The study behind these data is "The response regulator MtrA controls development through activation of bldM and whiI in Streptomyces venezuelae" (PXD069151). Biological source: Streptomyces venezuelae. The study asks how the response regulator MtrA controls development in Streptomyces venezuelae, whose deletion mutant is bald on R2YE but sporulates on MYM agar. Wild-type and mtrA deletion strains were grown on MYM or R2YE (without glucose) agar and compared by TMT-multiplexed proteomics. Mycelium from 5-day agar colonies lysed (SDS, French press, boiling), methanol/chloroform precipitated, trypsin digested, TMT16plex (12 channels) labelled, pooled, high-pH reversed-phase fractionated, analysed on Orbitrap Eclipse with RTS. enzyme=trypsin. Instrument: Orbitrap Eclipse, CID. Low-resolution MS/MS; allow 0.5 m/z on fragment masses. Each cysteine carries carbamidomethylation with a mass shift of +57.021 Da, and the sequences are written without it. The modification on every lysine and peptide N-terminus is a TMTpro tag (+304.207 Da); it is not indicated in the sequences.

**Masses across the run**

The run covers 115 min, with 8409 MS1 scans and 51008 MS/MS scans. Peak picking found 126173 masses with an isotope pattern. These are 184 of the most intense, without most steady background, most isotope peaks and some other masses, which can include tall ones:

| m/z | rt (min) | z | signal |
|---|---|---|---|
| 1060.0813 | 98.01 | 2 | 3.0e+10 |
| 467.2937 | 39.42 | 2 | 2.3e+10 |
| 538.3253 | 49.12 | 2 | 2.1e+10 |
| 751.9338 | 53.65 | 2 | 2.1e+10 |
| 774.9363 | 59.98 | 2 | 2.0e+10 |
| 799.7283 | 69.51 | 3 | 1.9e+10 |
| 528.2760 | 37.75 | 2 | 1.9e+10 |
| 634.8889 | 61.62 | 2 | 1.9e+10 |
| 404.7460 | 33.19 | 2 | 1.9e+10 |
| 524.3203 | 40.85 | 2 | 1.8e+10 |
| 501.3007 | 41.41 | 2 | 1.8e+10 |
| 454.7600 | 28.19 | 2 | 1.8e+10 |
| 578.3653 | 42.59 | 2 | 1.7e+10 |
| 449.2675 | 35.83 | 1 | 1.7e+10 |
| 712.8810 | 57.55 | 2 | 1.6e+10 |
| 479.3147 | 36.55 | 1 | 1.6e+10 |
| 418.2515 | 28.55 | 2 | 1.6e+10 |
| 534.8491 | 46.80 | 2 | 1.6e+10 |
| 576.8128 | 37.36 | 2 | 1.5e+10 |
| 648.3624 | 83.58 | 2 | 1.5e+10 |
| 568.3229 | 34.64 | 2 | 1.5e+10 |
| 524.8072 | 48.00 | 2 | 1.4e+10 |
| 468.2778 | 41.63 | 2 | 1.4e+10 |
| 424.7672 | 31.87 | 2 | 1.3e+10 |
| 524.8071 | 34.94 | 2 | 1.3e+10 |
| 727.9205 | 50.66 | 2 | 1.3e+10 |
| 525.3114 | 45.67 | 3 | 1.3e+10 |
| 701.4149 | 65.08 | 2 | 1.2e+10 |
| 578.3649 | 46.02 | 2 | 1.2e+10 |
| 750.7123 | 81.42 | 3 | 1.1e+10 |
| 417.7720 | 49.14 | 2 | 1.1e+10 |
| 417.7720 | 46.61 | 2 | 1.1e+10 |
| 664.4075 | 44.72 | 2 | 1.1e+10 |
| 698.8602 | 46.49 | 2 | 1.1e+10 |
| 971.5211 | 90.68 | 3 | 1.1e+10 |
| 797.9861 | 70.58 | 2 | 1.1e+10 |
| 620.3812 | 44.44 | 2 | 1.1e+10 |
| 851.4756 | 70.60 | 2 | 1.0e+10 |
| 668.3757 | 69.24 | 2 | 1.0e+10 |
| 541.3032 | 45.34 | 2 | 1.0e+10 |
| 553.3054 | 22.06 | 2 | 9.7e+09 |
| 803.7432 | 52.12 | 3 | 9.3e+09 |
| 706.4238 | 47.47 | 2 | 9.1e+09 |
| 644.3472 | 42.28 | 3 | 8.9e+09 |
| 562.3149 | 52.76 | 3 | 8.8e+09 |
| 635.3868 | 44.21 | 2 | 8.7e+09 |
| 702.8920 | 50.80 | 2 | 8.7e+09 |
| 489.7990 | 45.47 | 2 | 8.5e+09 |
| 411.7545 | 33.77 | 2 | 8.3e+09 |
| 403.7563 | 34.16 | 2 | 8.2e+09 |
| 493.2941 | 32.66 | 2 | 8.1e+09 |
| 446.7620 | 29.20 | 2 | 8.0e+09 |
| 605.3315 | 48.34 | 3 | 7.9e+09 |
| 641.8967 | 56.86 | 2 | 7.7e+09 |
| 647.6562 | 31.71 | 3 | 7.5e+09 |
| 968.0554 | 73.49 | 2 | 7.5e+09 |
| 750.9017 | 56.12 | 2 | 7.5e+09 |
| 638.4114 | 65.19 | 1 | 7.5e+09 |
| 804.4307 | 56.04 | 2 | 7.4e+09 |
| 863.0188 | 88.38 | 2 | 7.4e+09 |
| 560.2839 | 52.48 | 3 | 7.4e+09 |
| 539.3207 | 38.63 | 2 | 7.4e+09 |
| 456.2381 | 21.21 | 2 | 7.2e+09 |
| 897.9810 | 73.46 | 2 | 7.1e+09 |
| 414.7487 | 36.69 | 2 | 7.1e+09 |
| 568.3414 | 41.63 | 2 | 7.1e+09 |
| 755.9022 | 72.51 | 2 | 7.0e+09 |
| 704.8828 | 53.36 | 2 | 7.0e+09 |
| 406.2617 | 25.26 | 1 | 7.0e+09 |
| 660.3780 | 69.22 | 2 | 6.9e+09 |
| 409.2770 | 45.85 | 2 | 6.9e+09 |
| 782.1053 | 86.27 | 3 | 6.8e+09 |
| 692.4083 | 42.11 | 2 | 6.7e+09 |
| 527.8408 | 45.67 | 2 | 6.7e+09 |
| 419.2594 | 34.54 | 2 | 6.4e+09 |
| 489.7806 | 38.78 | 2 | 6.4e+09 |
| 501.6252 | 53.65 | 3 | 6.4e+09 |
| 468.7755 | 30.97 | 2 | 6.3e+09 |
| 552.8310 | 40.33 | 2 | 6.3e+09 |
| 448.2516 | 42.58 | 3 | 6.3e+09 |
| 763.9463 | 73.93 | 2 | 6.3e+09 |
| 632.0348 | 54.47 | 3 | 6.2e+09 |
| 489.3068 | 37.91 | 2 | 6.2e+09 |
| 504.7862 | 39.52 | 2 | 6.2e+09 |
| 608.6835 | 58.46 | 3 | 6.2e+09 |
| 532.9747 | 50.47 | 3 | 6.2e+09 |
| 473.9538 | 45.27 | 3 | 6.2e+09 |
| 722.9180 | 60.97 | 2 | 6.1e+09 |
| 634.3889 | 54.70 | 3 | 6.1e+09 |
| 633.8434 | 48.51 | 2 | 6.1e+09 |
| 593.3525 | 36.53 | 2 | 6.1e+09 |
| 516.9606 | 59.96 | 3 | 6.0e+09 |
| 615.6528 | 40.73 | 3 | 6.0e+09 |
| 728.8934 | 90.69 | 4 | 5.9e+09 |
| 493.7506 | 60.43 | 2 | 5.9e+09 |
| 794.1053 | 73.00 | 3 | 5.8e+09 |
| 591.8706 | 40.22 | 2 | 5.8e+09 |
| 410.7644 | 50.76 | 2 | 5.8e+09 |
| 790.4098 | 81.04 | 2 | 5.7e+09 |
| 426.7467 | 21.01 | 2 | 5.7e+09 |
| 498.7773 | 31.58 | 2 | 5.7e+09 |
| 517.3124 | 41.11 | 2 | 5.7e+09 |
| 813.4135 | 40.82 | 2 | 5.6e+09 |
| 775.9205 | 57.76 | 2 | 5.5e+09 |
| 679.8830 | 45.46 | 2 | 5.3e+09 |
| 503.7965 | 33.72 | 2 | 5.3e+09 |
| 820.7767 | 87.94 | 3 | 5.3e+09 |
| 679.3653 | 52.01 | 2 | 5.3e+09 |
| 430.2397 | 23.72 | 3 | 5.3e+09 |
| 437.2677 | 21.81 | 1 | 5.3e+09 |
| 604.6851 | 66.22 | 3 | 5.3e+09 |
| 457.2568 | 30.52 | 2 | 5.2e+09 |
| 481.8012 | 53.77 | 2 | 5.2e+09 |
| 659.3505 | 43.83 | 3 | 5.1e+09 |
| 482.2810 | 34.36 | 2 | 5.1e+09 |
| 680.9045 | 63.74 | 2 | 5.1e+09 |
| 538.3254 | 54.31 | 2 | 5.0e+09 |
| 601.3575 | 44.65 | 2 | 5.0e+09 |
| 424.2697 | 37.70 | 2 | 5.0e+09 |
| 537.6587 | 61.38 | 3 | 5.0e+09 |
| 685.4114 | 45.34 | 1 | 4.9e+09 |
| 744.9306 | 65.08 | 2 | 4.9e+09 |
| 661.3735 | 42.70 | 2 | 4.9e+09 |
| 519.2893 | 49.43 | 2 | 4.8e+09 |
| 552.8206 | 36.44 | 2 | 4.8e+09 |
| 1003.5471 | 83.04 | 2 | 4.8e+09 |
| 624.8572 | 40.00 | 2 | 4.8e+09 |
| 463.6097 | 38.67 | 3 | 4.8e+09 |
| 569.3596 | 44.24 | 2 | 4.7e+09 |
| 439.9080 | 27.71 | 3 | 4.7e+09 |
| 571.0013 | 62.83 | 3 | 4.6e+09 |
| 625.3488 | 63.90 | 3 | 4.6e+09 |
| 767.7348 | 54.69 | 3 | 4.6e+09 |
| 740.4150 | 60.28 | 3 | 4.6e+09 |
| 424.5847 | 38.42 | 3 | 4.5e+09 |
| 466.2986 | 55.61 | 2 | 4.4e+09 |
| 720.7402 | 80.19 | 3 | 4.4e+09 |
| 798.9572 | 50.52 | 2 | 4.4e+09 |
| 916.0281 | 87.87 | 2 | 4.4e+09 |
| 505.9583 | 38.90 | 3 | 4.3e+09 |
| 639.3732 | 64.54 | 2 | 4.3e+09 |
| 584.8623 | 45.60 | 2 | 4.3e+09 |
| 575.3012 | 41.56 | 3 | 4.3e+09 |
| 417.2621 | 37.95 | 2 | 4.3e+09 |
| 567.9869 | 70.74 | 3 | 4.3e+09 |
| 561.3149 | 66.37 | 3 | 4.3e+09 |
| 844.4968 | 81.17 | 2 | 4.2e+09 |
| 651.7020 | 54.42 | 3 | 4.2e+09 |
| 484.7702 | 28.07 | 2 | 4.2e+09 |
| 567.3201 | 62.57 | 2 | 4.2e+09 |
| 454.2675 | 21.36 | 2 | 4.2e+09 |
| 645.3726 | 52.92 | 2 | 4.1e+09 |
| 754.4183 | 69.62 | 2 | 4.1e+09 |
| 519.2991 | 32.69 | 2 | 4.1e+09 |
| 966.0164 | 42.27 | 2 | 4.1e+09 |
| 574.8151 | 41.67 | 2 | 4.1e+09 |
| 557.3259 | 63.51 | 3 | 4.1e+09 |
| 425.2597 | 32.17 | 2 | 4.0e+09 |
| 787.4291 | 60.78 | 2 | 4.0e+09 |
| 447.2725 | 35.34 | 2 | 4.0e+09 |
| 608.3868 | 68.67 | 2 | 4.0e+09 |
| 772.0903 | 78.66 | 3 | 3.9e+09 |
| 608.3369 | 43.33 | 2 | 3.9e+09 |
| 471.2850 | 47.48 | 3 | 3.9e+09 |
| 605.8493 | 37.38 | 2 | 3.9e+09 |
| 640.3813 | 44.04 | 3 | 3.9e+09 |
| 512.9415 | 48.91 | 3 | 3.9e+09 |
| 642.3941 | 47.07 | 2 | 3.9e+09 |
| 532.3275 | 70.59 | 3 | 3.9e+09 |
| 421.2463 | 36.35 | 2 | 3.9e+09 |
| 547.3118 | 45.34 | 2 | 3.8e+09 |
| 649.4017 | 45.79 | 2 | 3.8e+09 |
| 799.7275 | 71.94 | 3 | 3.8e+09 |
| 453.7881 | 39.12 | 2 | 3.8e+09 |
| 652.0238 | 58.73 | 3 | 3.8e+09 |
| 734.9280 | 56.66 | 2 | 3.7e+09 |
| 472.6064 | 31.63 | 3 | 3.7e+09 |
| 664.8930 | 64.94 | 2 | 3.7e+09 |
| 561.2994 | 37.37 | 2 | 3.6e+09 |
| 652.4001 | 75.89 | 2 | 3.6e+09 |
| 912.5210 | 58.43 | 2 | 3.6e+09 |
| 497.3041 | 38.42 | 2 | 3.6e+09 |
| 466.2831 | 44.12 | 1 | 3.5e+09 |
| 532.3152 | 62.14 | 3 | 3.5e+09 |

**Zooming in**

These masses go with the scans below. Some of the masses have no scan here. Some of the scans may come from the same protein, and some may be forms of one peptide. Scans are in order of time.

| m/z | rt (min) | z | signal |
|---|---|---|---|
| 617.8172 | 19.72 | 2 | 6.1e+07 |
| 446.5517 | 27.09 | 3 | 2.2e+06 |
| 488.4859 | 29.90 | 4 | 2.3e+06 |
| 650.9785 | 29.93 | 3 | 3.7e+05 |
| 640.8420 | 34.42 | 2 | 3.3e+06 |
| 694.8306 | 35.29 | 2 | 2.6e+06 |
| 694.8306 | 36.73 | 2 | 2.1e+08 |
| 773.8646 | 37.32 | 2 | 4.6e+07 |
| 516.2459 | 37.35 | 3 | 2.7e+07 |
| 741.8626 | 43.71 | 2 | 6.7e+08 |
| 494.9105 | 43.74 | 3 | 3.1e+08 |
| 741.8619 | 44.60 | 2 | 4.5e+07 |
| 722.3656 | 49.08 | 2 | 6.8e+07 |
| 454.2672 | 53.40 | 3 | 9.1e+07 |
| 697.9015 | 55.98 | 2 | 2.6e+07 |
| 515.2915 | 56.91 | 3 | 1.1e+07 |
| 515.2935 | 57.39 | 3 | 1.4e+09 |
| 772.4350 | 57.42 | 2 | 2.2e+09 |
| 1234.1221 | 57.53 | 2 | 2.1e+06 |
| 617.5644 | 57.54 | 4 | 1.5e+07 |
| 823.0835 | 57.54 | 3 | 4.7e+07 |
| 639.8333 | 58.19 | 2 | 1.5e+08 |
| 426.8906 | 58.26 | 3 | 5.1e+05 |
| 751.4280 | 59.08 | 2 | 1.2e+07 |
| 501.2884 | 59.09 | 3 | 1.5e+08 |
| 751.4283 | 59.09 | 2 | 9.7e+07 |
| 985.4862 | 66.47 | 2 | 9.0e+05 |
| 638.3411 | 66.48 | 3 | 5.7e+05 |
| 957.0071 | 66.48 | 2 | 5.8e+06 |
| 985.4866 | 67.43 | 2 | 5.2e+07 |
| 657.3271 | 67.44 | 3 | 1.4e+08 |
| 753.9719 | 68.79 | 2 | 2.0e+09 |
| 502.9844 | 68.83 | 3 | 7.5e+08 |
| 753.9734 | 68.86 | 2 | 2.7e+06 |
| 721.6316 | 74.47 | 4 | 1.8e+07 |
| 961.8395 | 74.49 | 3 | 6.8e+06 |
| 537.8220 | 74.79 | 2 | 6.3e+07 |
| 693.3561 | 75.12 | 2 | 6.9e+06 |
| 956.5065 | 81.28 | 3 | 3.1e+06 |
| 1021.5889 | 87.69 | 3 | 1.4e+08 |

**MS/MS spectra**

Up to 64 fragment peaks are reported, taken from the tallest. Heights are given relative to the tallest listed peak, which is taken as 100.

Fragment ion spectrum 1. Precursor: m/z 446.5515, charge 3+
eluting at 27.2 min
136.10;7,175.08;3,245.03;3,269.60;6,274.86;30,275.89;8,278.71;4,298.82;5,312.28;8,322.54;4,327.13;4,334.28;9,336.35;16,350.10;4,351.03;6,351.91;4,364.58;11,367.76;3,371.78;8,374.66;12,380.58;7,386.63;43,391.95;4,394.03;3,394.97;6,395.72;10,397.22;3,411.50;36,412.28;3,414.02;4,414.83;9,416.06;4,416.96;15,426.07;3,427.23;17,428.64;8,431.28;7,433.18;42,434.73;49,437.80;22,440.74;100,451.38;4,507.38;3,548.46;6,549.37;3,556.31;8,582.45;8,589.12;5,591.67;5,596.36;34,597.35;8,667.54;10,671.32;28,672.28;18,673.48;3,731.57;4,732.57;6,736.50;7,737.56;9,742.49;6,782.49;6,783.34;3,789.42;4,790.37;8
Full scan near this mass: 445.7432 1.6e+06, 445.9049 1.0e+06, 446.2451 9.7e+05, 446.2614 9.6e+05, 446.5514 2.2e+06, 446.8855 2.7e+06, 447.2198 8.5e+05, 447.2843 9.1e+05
Interpreted peaks: 136.10 is imm(Y), 175.08 is y1, 278.71 is y4^2, 312.28 is y2, 334.28 is b3^2, 336.35 is y5^2, 371.78 is y6^2, 427.23 is y3, 433.18 is b1, 440.74 is parent-18^3, 556.31 is y4, 582.45 is b7^2, 596.36 is b2, 597.35 is b2 13C, 667.54 is b3, 671.32 is y5, 742.49 is y6, 782.49 is b4, 783.34 is b4 13C
Candidate: QYADEDHR, almost certain

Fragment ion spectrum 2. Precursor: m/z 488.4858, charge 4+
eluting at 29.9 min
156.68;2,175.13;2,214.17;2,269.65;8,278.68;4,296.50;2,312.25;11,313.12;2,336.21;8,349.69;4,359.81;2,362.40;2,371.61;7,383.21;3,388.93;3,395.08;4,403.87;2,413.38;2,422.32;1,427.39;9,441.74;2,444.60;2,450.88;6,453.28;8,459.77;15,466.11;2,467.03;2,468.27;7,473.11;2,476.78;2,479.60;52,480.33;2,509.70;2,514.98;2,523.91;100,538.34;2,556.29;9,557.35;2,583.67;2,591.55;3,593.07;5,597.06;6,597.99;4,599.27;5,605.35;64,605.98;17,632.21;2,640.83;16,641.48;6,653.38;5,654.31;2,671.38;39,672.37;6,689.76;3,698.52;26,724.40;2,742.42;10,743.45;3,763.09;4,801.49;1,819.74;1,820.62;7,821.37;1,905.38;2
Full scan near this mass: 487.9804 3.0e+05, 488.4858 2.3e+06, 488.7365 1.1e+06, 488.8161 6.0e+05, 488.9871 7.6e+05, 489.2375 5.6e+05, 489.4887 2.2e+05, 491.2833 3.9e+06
Relative to scan 1, the neutral mass is about 613.28 Da heavier. Recurring here: scan 1's y2, y3, y4, y4^2, y5, y5^2 and y6. Shifted by that mass, divided by the ion's charge: scan 1's b3^2 to 640.83 (b8^2 here).
Interpreted peaks: 214.17 is y3^2, 278.68 is y4^2, 312.25 is y2, 336.21 is y5^2, 427.39 is y3, 453.28 is y7^2, 459.77 is b5^2, 523.91 is b6^2, 538.34 is y4-18, 556.29 is y4, 557.35 is y4 13C, 605.35 is b7^2, 640.83 is b8^2, 653.38 is y5-18, 654.31 is y5-18 13C, 671.38 is y5, 672.37 is y5 13C, 698.52 is b9^2, 742.42 is y6, 743.45 is y6 13C, 763.09 is b10^2, 820.62 is b11^2, 905.38 is y7
Candidate: RQEAEQYADEDHR, almost certain

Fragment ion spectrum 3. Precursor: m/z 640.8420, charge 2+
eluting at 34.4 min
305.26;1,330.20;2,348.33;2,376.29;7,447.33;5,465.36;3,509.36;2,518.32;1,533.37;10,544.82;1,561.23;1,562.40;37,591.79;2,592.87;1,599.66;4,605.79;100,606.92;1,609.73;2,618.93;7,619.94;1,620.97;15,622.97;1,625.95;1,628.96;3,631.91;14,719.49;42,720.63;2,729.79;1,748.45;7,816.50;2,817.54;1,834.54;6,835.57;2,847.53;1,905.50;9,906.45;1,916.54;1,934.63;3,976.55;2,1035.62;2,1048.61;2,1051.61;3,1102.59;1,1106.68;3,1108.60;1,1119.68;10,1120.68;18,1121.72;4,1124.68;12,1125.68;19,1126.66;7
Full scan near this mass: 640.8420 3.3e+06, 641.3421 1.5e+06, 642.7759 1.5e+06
Interpreted peaks: 376.29 is b1, 447.33 is b2, 533.37 is y5, 562.40 is b3, 631.91 is parent-18^2, 719.49 is y7, 720.63 is y7 13C, 748.45 is b5, 816.50 is y8-18, 834.54 is y8, 905.50 is y9, 906.45 is y9 13C, 934.63 is b7, 1035.62 is b8, 1106.68 is b9
Candidate: AADGESVTAR, almost certain

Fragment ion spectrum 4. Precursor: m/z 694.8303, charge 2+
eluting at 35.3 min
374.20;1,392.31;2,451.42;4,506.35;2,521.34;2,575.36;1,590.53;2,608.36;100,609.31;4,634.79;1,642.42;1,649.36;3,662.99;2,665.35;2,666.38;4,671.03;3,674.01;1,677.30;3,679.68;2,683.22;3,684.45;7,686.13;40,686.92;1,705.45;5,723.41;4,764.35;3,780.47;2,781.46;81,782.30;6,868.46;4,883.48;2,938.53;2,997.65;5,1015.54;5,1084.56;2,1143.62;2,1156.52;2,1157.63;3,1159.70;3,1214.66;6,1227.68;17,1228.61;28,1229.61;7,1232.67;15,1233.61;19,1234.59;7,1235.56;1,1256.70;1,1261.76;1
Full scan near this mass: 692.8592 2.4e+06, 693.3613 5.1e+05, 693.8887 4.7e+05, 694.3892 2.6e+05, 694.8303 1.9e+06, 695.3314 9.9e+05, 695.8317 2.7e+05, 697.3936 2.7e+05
Interpreted peaks: 392.31 is b1, 506.35 is b2, 608.36 is y5, 609.31 is y5 13C, 649.36 is b3-17, 666.38 is b3, 686.13 is parent-18^2, 705.45 is y6-18, 723.41 is y6, 764.35 is b4-17, 781.46 is b4, 782.30 is b4 13C, 868.46 is b5, 883.48 is y7, 1015.54 is b6, 1143.62 is b7, 1214.66 is b8
Candidate: SNCDSFQAR, almost certain

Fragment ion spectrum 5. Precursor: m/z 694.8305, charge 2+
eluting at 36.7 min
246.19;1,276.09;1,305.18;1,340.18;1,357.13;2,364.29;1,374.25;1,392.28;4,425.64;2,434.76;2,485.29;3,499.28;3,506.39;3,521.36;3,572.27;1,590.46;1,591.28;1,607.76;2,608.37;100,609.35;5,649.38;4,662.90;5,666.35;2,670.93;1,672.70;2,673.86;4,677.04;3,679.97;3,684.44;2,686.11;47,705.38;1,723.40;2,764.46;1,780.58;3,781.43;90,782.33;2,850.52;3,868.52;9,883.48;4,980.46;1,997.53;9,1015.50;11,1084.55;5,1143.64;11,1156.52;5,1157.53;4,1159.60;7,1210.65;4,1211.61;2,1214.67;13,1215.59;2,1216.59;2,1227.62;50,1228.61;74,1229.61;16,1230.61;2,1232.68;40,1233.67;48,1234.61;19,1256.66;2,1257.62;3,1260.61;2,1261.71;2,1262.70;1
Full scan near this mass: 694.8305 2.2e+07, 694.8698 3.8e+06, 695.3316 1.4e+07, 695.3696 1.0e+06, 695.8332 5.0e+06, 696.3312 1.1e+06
The same precursor as scan 4. Shared peaks include that scan's b3, b4, b5, b6, b7, b8, y5 and y7.
Interpreted peaks: 392.28 is b1, 499.28 is y8^2, 506.39 is b2, 521.36 is y4, 608.37 is y5, 609.35 is y5 13C, 649.38 is b3-17, 666.35 is b3, 686.11 is parent-18^2, 781.43 is b4, 782.33 is b4 13C, 850.52 is b5-18, 868.52 is b5, 883.48 is y7, 997.53 is y8, 1015.50 is b6, 1143.64 is b7, 1214.67 is b8, 1215.59 is b8 13C
Candidate: SNCDSFQAR, almost certain

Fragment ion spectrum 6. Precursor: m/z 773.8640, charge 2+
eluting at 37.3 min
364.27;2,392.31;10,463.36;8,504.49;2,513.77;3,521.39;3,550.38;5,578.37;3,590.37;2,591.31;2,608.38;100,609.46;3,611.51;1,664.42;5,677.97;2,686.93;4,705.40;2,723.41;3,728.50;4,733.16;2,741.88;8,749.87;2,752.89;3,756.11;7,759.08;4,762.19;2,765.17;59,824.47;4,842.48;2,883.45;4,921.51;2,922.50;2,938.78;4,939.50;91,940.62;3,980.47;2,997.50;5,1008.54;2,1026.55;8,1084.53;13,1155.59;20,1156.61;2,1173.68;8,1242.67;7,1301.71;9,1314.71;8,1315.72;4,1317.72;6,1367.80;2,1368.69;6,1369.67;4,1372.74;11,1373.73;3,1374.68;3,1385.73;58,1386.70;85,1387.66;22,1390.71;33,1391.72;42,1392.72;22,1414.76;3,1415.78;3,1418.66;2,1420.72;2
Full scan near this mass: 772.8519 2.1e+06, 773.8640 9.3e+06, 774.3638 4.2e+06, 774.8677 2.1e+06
Against scan 5, this peptide measures about 158.07 Da heavier. Shared peaks include scan 5's b1, y4, y5, y7 and y8. Moved by the same mass: scan 5's b2 to 664.42 (b4 here), b3 to 824.47 (b5 here), b4 to 939.50 (b6 here), b5 to 1026.55 (b7 here), b6 to 1173.68 (b8 here).
Interpreted peaks: 392.31 is b1, 463.36 is b2, 521.39 is y4, 550.38 is b3, 578.37 is y10^2, 590.37 is y5-18, 608.38 is y5, 609.46 is y5 13C, 664.42 is b4, 705.40 is y6-18, 723.41 is y6, 765.17 is parent-18^2, 824.47 is b5, 883.45 is y7, 921.51 is b6-18, 922.50 is b6-17, 939.50 is b6, 940.62 is b6 13C, 997.50 is y8, 1008.54 is b7-18, 1026.55 is b7, 1084.53 is y9, 1155.59 is y10, 1173.68 is b8, 1301.71 is b9, 1372.74 is b10, 1373.73 is b10 13C
Candidate: SASNCDSFQAR, almost certain

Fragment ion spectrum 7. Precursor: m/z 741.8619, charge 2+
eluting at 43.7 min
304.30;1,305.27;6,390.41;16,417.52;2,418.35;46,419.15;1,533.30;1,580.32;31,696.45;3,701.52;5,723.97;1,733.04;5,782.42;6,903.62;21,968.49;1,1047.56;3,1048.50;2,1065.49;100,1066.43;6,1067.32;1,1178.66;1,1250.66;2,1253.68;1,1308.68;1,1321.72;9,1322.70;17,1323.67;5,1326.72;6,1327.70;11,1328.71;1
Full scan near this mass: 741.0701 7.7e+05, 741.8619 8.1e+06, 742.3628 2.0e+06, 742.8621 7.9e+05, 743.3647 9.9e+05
Interpreted peaks: 390.41 is a1, 418.35 is b1, 580.32 is y5, 701.52 is b4, 733.04 is parent-18^2, 782.42 is y7, 903.62 is b6, 1065.49 is y10, 1066.43 is y10 13C, 1308.68 is b10
Candidate: IPGESDGSCTR, almost certain

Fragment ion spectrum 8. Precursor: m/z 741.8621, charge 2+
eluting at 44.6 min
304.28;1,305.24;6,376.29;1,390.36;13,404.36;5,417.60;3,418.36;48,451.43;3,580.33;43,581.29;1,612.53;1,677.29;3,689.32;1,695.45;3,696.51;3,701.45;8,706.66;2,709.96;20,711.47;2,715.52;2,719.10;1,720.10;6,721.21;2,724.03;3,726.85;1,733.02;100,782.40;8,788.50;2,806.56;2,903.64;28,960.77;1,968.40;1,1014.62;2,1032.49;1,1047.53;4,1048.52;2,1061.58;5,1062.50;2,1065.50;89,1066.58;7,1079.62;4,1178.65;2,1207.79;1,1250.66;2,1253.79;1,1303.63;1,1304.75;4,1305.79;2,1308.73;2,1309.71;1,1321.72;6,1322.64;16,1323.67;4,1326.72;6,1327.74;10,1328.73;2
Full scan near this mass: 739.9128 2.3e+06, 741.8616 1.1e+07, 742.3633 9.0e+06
Same precursor as scan 7. The peaks in common include scan 7's b1, b4, b6, y5, y7 and y10.
Interpreted peaks: 390.36 is a1, 418.36 is b1, 580.33 is y5, 581.29 is y5 13C, 677.29 is y6-18, 695.45 is y6, 701.45 is b4, 733.02 is parent-18^2, 782.40 is y7, 788.50 is b5, 903.64 is b6, 1065.50 is y10, 1066.58 is y10 13C
Candidate: IPGESDGSCTR, almost certain

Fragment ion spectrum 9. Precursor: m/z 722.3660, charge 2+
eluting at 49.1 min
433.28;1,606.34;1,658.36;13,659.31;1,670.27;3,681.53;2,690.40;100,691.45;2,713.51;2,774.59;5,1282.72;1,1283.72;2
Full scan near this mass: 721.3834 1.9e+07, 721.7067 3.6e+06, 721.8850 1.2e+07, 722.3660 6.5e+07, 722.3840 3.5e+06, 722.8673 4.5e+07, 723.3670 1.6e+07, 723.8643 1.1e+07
Interpreted peaks: 433.28 is b1, 670.27 is y6, 713.51 is parent-18^2, 774.59 is b4
Candidate: QLLDM(+15.99)SGGM(+15.99)R, highly likely

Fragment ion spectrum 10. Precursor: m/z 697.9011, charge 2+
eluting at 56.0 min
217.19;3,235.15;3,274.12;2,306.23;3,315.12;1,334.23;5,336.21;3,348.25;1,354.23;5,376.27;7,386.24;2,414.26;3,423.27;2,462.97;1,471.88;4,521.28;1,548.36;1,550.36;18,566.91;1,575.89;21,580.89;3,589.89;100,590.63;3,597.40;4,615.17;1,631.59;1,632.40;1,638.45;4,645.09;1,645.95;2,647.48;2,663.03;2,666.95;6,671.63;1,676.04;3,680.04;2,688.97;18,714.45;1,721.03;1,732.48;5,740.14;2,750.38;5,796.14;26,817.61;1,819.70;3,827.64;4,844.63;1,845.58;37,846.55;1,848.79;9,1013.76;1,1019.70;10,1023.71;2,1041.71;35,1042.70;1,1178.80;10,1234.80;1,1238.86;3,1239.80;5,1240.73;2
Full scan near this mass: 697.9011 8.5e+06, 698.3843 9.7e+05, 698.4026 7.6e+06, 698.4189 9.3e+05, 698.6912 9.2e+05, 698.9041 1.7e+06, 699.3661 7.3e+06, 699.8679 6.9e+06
Interpreted peaks: 217.19 is y2, 336.21 is y3-18, 354.23 is y3, 376.27 is b1, 550.36 is y5, 589.89 is b9^2, 638.45 is b10^2, 688.97 is parent-18^2, 732.48 is b5, 827.64 is b6-18, 845.58 is b6, 846.55 is b6 13C, 1019.70 is y10, 1041.71 is b8, 1042.70 is b8 13C, 1178.80 is b9
Candidate: APTGTIPVHPT, almost certain

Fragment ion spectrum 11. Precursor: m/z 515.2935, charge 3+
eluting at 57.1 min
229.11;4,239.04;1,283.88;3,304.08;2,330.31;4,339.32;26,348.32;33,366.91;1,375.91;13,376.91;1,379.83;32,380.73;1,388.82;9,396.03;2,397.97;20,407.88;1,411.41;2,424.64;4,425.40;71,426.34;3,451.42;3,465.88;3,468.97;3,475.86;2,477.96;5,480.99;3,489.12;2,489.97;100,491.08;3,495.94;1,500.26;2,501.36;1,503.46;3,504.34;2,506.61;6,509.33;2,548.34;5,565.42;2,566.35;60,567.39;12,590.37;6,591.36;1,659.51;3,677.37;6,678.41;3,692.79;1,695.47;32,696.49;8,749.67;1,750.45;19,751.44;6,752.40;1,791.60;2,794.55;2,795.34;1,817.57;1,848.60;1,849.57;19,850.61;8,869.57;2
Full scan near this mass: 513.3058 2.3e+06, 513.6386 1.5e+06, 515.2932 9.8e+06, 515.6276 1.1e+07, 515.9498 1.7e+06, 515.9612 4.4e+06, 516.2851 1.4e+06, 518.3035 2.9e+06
Interpreted peaks: 283.88 is y2^2, 348.32 is a1, 375.91 is b4^2, 388.82 is y4-18^2, 397.97 is y4^2, 425.40 is b5^2, 451.42 is y1, 477.96 is y5^2, 489.97 is b6^2, 548.34 is y2-18, 566.35 is y2, 567.39 is y2 13C, 590.37 is b3, 591.36 is b3 13C, 677.37 is y3-18, 695.47 is y3, 696.49 is y3 13C, 750.45 is b4, 751.44 is b4 13C, 794.55 is y4, 849.57 is b5, 850.61 is b5 13C
Candidate: ATLCVEDK, almost certain

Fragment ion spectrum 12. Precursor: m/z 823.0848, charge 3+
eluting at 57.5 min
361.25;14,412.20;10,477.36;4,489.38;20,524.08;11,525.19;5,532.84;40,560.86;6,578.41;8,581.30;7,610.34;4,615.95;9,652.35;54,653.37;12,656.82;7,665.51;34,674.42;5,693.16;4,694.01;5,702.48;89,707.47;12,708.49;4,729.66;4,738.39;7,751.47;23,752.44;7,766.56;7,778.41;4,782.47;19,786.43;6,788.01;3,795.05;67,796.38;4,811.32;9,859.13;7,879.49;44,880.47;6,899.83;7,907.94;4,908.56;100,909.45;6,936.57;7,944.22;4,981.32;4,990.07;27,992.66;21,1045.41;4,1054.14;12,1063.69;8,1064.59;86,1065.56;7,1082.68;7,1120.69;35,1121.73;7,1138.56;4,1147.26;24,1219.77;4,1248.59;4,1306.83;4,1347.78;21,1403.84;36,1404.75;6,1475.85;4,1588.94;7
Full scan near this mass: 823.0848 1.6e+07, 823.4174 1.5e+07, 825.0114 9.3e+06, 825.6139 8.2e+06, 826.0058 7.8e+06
Interpreted peaks: 361.25 is y3, 489.38 is y4, 532.84 is b7^2, 560.86 is y9^2, 578.41 is b3, 610.34 is y10^2, 615.95 is b9-18^2, 652.35 is y5, 653.37 is y5 13C, 665.51 is b10-18^2, 674.42 is b10^2, 702.48 is y12^2, 707.47 is b4, 708.49 is b4 13C, 738.39 is b11^2, 751.47 is y6, 752.44 is y6 13C, 766.56 is y13^2, 795.05 is b12^2, 859.13 is b13^2, 879.49 is y7, 880.47 is y7 13C, 908.56 is b14^2, 936.57 is b6, 990.07 is b15^2, 992.66 is y8, 1054.14 is b16^2, 1064.59 is b7, 1065.56 is b7 13C, 1082.68 is b17^2, 1120.69 is y9, 1121.73 is y9 13C, 1147.26 is b18^2, 1219.77 is y10, 1248.59 is b9, 1306.83 is y11, 1347.78 is b10, 1403.84 is y12, 1404.75 is y12 13C, 1475.85 is b11, 1588.94 is b12
Candidate: TTAEDNQPSVQIQVYQGER, almost certain

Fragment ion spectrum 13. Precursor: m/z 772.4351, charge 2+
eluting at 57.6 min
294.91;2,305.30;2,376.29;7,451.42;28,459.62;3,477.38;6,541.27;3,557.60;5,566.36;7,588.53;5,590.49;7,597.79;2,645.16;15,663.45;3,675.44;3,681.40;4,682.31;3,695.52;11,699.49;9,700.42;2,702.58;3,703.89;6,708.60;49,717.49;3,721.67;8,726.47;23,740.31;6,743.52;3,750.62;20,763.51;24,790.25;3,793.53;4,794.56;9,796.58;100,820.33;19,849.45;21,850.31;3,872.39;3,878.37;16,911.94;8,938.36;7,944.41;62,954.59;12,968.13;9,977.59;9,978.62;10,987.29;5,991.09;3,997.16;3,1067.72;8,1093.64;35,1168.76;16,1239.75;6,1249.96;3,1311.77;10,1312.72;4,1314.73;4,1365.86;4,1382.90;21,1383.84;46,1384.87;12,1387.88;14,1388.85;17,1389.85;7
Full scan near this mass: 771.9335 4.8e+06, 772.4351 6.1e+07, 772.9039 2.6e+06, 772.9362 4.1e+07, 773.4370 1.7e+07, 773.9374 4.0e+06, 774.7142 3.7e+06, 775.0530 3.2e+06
The same neutral mass as scan 11, at another charge. The peaks in common include scan 11's b3, b4, b5, y1, y2, y3 and y4.
Interpreted peaks: 376.29 is b1, 451.42 is y1, 477.38 is b2, 566.36 is y2, 590.49 is b3, 695.52 is y3, 750.62 is b4, 763.51 is parent-18^2, 794.56 is y4, 849.45 is b5, 850.31 is b5 13C, 954.59 is y5, 978.62 is b6, 1067.72 is y6, 1093.64 is b7, 1168.76 is y7
Candidate: ATLCVEDK, almost certain

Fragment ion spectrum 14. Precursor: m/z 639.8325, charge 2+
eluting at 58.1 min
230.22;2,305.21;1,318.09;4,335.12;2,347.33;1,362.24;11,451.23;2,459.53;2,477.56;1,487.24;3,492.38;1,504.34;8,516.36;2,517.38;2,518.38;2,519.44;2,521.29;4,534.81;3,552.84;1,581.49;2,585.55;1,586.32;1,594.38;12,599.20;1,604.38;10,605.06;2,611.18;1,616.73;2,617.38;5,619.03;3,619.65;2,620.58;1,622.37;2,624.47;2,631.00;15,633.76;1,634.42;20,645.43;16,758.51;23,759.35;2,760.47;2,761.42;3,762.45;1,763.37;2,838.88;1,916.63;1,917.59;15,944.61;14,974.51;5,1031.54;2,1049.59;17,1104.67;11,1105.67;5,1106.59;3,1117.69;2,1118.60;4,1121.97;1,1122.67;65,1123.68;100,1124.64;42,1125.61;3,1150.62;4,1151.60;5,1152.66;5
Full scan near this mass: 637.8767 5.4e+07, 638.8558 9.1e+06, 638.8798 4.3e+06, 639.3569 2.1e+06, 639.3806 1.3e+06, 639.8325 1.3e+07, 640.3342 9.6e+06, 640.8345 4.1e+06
Interpreted peaks: 362.24 is b1, 504.34 is y3-17, 516.36 is b3, 521.29 is y3, 631.00 is parent-18^2, 634.42 is y4, 645.43 is b4, 758.51 is b5, 759.35 is b5 13C, 917.59 is y7, 944.61 is b6, 1104.67 is b7, 1105.67 is b7 13C
Candidate: GPGEIWCR, almost certain

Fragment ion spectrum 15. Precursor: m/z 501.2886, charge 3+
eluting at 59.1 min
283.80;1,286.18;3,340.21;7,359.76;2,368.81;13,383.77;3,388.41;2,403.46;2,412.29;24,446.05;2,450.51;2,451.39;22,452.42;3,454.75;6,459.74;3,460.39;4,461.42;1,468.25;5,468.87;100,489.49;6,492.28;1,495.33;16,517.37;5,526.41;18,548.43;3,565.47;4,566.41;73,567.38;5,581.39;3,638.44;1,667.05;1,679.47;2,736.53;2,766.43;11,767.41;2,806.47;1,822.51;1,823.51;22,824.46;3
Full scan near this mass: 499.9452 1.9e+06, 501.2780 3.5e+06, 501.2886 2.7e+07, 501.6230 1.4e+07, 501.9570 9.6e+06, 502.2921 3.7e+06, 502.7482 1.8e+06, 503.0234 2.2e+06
Interpreted peaks: 368.81 is y4^2, 383.77 is b4^2, 412.29 is b5^2, 451.39 is y1, 468.87 is b6^2, 495.33 is parent-18^3, 548.43 is y2-18, 566.41 is y2, 567.38 is y2 13C, 581.39 is b2, 638.44 is b3, 679.47 is y3, 736.53 is y4, 766.43 is b4, 767.41 is b4 13C, 823.51 is b5, 824.46 is b5 13C
Candidate: FEGQGLDK, almost certain

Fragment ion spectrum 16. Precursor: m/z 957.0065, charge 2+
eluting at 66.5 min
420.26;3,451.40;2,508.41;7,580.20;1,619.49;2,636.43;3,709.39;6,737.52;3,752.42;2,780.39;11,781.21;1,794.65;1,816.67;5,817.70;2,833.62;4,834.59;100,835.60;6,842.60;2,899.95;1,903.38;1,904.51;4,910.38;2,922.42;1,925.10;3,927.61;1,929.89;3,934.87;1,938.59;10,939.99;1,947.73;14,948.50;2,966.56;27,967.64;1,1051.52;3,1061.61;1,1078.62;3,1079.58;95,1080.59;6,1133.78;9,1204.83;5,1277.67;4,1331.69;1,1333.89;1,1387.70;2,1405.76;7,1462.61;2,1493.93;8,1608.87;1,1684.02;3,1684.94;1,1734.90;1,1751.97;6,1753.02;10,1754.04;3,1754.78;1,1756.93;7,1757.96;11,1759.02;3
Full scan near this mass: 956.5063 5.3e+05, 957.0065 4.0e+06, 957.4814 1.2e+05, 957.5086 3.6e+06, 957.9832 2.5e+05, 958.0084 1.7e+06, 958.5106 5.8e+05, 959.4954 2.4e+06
Interpreted peaks: 420.26 is b1, 451.40 is y1, 508.41 is y2, 636.43 is y3, 709.39 is b3, 737.52 is y4, 780.39 is b4, 781.21 is b4 13C, 816.67 is y5-18, 817.70 is y5-18 13C, 834.59 is y5, 835.60 is y5 13C, 938.59 is a5, 947.73 is y6, 966.56 is b5, 967.64 is b5 13C, 1051.52 is a6, 1061.61 is b6-18, 1079.58 is b6, 1080.59 is b6 13C, 1133.78 is y7, 1204.83 is y8, 1277.67 is b8, 1387.70 is b9-18, 1405.76 is b9, 1493.93 is y10
Candidate: DCEAWIPTQGK, almost certain

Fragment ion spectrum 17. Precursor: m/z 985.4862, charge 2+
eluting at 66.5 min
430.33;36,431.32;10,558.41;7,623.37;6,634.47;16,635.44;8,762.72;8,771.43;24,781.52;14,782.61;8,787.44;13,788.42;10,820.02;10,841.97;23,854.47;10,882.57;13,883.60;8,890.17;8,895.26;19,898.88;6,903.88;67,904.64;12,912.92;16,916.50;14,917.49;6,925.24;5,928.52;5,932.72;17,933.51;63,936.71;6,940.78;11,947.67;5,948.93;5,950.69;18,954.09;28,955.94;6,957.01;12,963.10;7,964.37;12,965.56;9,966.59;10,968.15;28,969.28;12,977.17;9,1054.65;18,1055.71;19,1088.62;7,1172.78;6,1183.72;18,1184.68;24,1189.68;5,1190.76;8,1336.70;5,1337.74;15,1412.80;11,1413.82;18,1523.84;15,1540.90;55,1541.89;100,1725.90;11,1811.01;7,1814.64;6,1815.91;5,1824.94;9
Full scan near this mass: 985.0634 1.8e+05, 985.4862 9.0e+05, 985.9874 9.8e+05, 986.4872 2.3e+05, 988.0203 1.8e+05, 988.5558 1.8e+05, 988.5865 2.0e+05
Interpreted peaks: 430.33 is y4, 431.32 is y4 13C, 558.41 is y5, 634.47 is b3, 635.44 is b3 13C, 781.52 is b4, 782.61 is b4 13C, 787.44 is y7, 882.57 is b5, 883.60 is b5 13C, 916.50 is y8, 917.49 is y8 13C, 966.59 is b6-17, 1054.65 is b7, 1088.62 is y10, 1183.72 is b8, 1189.68 is y11, 1336.70 is y12, 1412.80 is b10, 1523.84 is b11-17, 1540.90 is b11
Candidate: SEIFTTAEDNQPSVQ, almost certain

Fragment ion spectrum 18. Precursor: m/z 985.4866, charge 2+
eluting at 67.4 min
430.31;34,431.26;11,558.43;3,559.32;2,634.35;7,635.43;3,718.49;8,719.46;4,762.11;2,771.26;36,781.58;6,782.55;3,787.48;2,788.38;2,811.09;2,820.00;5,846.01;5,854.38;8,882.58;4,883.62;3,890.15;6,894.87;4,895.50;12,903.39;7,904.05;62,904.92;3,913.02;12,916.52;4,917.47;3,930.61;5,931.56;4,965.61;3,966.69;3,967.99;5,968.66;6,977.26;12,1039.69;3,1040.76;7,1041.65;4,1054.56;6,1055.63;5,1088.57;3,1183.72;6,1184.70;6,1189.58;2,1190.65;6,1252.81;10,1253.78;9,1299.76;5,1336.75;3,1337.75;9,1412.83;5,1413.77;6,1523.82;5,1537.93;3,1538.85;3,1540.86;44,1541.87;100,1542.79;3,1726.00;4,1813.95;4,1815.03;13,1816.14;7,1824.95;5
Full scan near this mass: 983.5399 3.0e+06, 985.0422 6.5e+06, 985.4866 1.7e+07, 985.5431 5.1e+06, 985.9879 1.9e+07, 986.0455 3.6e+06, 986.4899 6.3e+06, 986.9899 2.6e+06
Same precursor as scan 17. The peaks in common include scan 17's b11, y4, y5, y7, y8, y10, y11 and y12.
Interpreted peaks: 430.31 is y4, 431.26 is y4 13C, 558.43 is y5, 634.35 is b3, 635.43 is b3 13C, 781.58 is b4, 782.55 is b4 13C, 787.48 is y7, 882.58 is b5, 916.52 is y8, 965.61 is b6-18, 1054.56 is b7, 1088.57 is y10, 1183.72 is b8, 1189.58 is y11, 1336.75 is y12, 1412.83 is b10, 1523.82 is b11-17, 1540.86 is b11
Candidate: SEIFTTAEDNQPSVQ, almost certain

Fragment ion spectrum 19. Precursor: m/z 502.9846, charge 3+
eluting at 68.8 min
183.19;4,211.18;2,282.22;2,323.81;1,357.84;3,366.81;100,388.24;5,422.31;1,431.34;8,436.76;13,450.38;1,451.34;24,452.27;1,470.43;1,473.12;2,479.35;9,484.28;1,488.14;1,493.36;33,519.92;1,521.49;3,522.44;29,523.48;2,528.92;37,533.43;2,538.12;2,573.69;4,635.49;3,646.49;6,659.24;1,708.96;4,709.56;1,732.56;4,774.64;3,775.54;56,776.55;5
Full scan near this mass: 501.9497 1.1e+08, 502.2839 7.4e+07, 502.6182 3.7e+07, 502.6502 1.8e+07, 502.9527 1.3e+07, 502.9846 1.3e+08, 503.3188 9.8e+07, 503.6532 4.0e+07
Interpreted peaks: 357.84 is y4-18^2, 366.81 is y4^2, 388.24 is b4^2, 431.34 is y5^2, 436.76 is b5^2, 451.34 is y1, 452.27 is y1 13C, 493.36 is b6^2, 522.44 is y2, 523.48 is y2 13C, 528.92 is b7^2, 533.43 is b2, 635.49 is y3, 646.49 is b3, 732.56 is y4, 775.54 is b4, 776.55 is b4 13C
Candidate: EVLEPIAK, almost certain

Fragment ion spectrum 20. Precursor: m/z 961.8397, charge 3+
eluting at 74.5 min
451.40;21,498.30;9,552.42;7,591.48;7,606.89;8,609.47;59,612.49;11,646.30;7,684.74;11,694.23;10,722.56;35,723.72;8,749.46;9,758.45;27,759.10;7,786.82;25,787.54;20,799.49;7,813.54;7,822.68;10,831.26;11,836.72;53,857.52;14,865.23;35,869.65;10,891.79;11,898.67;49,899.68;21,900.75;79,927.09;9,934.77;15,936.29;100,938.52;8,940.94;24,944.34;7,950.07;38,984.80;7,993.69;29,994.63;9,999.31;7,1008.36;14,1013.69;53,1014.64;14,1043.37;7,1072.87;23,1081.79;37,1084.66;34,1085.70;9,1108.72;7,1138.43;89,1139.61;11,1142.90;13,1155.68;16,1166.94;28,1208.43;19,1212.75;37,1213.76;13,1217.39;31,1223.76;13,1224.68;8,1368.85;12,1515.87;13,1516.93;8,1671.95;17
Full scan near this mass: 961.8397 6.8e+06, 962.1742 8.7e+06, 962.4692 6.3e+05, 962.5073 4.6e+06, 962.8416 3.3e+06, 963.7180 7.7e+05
Interpreted peaks: 451.40 is y1, 498.30 is b6^2, 552.42 is y2, 591.48 is y3-18, 606.89 is y10^2, 609.47 is y3, 612.49 is b8^2, 694.23 is b9^2, 722.56 is y4, 723.72 is y4 13C, 749.46 is y13^2, 758.45 is b10^2, 786.82 is b11^2, 799.49 is b4, 831.26 is y14^2, 836.72 is b12^2, 865.23 is b13^2, 869.65 is y5, 891.79 is b14-18^2, 898.67 is b5, 899.68 is b5 13C, 900.75 is b14^2, 927.09 is b15-18^2, 936.29 is b15^2, 938.52 is y6-18, 984.80 is y17-18^2, 993.69 is y17^2, 999.31 is b17-18^2, 1008.36 is b17^2, 1013.69 is y7, 1014.64 is y7 13C, 1043.37 is y18^2, 1072.87 is b18-18^2, 1081.79 is b18^2, 1084.66 is y8, 1085.70 is y8 13C, 1108.72 is b7, 1138.43 is b19^2, 1155.68 is y9, 1166.94 is b20^2, 1208.43 is b21-18^2, 1212.75 is y10, 1213.76 is y10 13C, 1217.39 is b21^2, 1223.76 is b8, 1224.68 is b8 13C, 1368.85 is y12, 1515.87 is b10, 1516.93 is b10 13C, 1671.95 is b12
Candidate: EHLDVPLDYEGVGAAGSM(+15.99)LGTK, almost certain

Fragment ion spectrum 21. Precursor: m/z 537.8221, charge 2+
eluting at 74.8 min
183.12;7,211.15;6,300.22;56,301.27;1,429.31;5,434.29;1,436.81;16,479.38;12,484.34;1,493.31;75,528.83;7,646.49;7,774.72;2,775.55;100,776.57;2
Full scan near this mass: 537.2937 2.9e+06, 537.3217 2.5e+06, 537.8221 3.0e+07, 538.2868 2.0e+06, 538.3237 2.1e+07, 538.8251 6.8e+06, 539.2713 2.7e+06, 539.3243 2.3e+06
Compared with scan 19, the neutral mass is about 432.30 Da lighter. The peaks in common include scan 19's b3 and b4. Shifted by that mass: that scan's y4 to 300.22 (y3 here).
Interpreted peaks: 300.22 is y3, 429.31 is y4, 434.29 is b1, 528.83 is parent-18^2, 646.49 is b3, 775.55 is b4, 776.57 is b4 13C
Candidate: EVLEPIA, highly likely

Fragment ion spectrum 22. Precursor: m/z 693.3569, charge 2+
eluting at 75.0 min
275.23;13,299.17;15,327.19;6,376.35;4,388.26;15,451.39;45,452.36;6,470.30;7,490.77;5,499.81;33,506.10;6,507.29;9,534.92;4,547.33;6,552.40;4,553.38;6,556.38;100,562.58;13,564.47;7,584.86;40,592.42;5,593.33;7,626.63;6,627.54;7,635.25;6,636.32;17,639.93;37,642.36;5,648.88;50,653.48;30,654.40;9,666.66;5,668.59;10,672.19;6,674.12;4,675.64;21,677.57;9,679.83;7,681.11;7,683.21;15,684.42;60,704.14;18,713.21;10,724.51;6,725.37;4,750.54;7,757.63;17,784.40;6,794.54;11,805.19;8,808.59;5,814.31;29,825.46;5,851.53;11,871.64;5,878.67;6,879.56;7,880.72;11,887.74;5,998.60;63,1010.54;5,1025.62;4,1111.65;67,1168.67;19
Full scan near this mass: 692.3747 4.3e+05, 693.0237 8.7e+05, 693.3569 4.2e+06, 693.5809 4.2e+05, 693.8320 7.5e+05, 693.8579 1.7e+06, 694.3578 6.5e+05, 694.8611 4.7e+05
Interpreted peaks: 275.23 is y3, 376.35 is b1, 388.26 is y4, 507.29 is b2, 592.42 is y6, 636.32 is b3, 684.42 is parent-18^2, 750.54 is y8, 794.54 is b5, 851.53 is b6, 879.56 is y9, 998.60 is b7, 1010.54 is y10, 1111.65 is b8, 1168.67 is b9
Candidate: AMEGTGFLGQA, almost certain

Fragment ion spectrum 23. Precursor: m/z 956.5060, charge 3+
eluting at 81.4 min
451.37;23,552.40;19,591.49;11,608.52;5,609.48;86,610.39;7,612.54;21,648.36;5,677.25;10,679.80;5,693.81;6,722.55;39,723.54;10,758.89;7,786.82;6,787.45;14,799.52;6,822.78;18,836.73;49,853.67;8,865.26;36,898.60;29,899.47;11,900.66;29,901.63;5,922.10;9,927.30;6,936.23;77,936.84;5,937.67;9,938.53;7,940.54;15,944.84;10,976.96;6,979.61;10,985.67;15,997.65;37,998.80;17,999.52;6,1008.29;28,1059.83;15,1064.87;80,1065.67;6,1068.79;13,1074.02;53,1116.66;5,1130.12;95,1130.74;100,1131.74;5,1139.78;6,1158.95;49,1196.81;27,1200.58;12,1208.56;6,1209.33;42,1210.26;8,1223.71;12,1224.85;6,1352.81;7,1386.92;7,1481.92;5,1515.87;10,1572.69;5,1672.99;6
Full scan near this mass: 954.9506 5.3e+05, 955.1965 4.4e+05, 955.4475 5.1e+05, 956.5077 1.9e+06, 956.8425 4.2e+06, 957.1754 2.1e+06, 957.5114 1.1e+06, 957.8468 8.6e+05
Compared with scan 20, the neutral mass is about 16.00 Da lighter. The peaks in common include scan 20's b13^2, b14^2, b15^2, b17^2, y1, y2, y3 and y4. Moved by the same mass, divided by the ion's charge: that scan's b18^2 to 1074.02, b19^2 to 1130.12, b20^2 to 1158.95, b21^2 to 1209.33, y5 to 853.67.
Interpreted peaks: 451.37 is y1, 552.40 is y2, 591.49 is y3-18, 609.48 is y3, 610.39 is y3 13C, 612.54 is b8^2, 648.36 is y11^2, 677.25 is y12^2, 722.55 is y4, 723.54 is y4 13C, 799.52 is b4, 822.78 is y14^2, 836.73 is b12^2, 853.67 is y5, 865.26 is b13^2, 898.60 is b5, 899.47 is b5 13C, 900.66 is b14^2, 936.23 is b15^2, 940.54 is y6, 979.61 is y7-18, 985.67 is y17^2, 997.65 is y7, 998.80 is y7 13C, 1008.29 is b17^2, 1064.87 is b18-18^2, 1068.79 is y8, 1074.02 is b18^2, 1130.12 is b19^2, 1139.78 is y9, 1158.95 is b20^2, 1196.81 is y10, 1209.33 is b21^2, 1223.71 is b8, 1224.85 is b8 13C, 1352.81 is y12, 1386.92 is b9, 1481.92 is y13, 1515.87 is b10
Candidate: EHLDVPLDYEGVGAAGSMLGTK, almost certain

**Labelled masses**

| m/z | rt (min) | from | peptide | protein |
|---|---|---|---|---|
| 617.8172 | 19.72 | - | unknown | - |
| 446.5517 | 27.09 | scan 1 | QYADEDHR | dnaK |
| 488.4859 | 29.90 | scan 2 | RQEAEQYADEDHR | dnaK |
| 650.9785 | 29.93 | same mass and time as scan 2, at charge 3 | RQEAEQYADEDHR | dnaK |
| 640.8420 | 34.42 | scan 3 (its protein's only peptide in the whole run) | AADGESVTAR | Homoserine dehydrogenase (A0A5P2DDP6) (rests on one peptide) |
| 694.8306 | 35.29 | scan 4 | SNCDSFQAR | serS |
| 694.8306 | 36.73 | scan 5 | SNCDSFQAR | serS |
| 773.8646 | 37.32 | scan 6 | SASNCDSFQAR | serS |
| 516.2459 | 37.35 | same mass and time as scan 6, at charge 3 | SASNCDSFQAR | serS |
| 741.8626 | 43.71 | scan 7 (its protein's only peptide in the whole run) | IPGESDGSCTR | Glucanase (A0A5P2B1M2) (rests on one peptide) |
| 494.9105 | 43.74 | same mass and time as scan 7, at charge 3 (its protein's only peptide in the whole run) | IPGESDGSCTR | Glucanase (A0A5P2B1M2) (rests on one peptide) |
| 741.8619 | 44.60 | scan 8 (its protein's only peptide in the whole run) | IPGESDGSCTR | Glucanase (A0A5P2B1M2) (rests on one peptide) |
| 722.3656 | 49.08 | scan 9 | QLLDM(+15.99)SGGM(+15.99)R | NADH-quinone oxidoreductase subunit F (A0A5P2DTS1) |
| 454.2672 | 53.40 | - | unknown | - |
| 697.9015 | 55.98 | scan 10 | APTGTIPVHPT | MBL fold metallo-hydrolase (A0A5P2ARB2) |
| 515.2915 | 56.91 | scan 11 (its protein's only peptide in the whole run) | ATLCVEDK | DNA-binding protein (A0A5P2AWR0) (rests on one peptide) |
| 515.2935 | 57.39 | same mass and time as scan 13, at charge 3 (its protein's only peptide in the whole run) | ATLCVEDK | DNA-binding protein (A0A5P2AWR0) (rests on one peptide) |
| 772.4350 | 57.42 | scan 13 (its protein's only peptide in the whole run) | ATLCVEDK | DNA-binding protein (A0A5P2AWR0) (rests on one peptide) |
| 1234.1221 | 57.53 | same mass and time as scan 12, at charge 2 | TTAEDNQPSVQIQVYQGER | dnaK |
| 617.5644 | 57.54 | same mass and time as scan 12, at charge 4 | TTAEDNQPSVQIQVYQGER | dnaK |
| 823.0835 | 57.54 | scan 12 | TTAEDNQPSVQIQVYQGER | dnaK |
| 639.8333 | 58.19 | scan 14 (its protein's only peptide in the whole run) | GPGEIWCR | Heparinase (A0A5P2AKK2) (rests on one peptide) |
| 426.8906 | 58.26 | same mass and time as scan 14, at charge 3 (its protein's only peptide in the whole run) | GPGEIWCR | Heparinase (A0A5P2AKK2) (rests on one peptide) |
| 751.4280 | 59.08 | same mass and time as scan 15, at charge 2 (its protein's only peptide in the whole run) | FEGQGLDK | trmB (rests on one peptide) |
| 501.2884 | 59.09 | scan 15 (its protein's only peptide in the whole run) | FEGQGLDK | trmB (rests on one peptide) |
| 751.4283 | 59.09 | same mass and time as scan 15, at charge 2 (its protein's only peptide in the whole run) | FEGQGLDK | trmB (rests on one peptide) |
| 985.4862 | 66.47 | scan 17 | SEIFTTAEDNQPSVQ | dnaK |
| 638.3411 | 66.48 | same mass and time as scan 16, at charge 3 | DCEAWIPTQGK | serS |
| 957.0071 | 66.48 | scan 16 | DCEAWIPTQGK | serS |
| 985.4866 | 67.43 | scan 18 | SEIFTTAEDNQPSVQ | dnaK |
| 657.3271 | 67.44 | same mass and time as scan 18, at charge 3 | SEIFTTAEDNQPSVQ | dnaK |
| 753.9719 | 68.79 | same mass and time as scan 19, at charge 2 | EVLEPIAK | serS |
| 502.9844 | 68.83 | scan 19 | EVLEPIAK | serS |
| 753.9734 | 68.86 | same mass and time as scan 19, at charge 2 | EVLEPIAK | serS |
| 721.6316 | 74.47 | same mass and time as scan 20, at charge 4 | EHLDVPLDYEGVGAAGSM(+15.99)LGTK | NADH-quinone oxidoreductase subunit F (A0A5P2DTS1) |
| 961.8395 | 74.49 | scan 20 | EHLDVPLDYEGVGAAGSM(+15.99)LGTK | NADH-quinone oxidoreductase subunit F (A0A5P2DTS1) |
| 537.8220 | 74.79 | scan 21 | EVLEPIA | serS |
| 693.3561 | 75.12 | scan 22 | AMEGTGFLGQA | serS |
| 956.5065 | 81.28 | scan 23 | EHLDVPLDYEGVGAAGSMLGTK | NADH-quinone oxidoreductase subunit F (A0A5P2DTS1) |
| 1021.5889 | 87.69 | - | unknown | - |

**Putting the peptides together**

- Scans 1, 2, 12, 17 and 18: 4 peptides of Chaperone protein DnaK (dnaK, A0A5P2ATA7). These scans cover residues 394-416 and 487-499 of its 613 residues.
- Scans 4, 5, 6, 16, 19, 21 and 22: 6 peptides of Serine--tRNA ligase (serS, A0A5P2AU03). These scans cover residues 203-213, 335-345, 351-361 and 422-429 of its 429 residues.
- Scans 9, 20 and 23: 2 peptides of NADH-quinone oxidoreductase subunit F (DEJ51_19400, A0A5P2DTS1). These scans cover residues 290-299 and 320-341 of its 461 residues.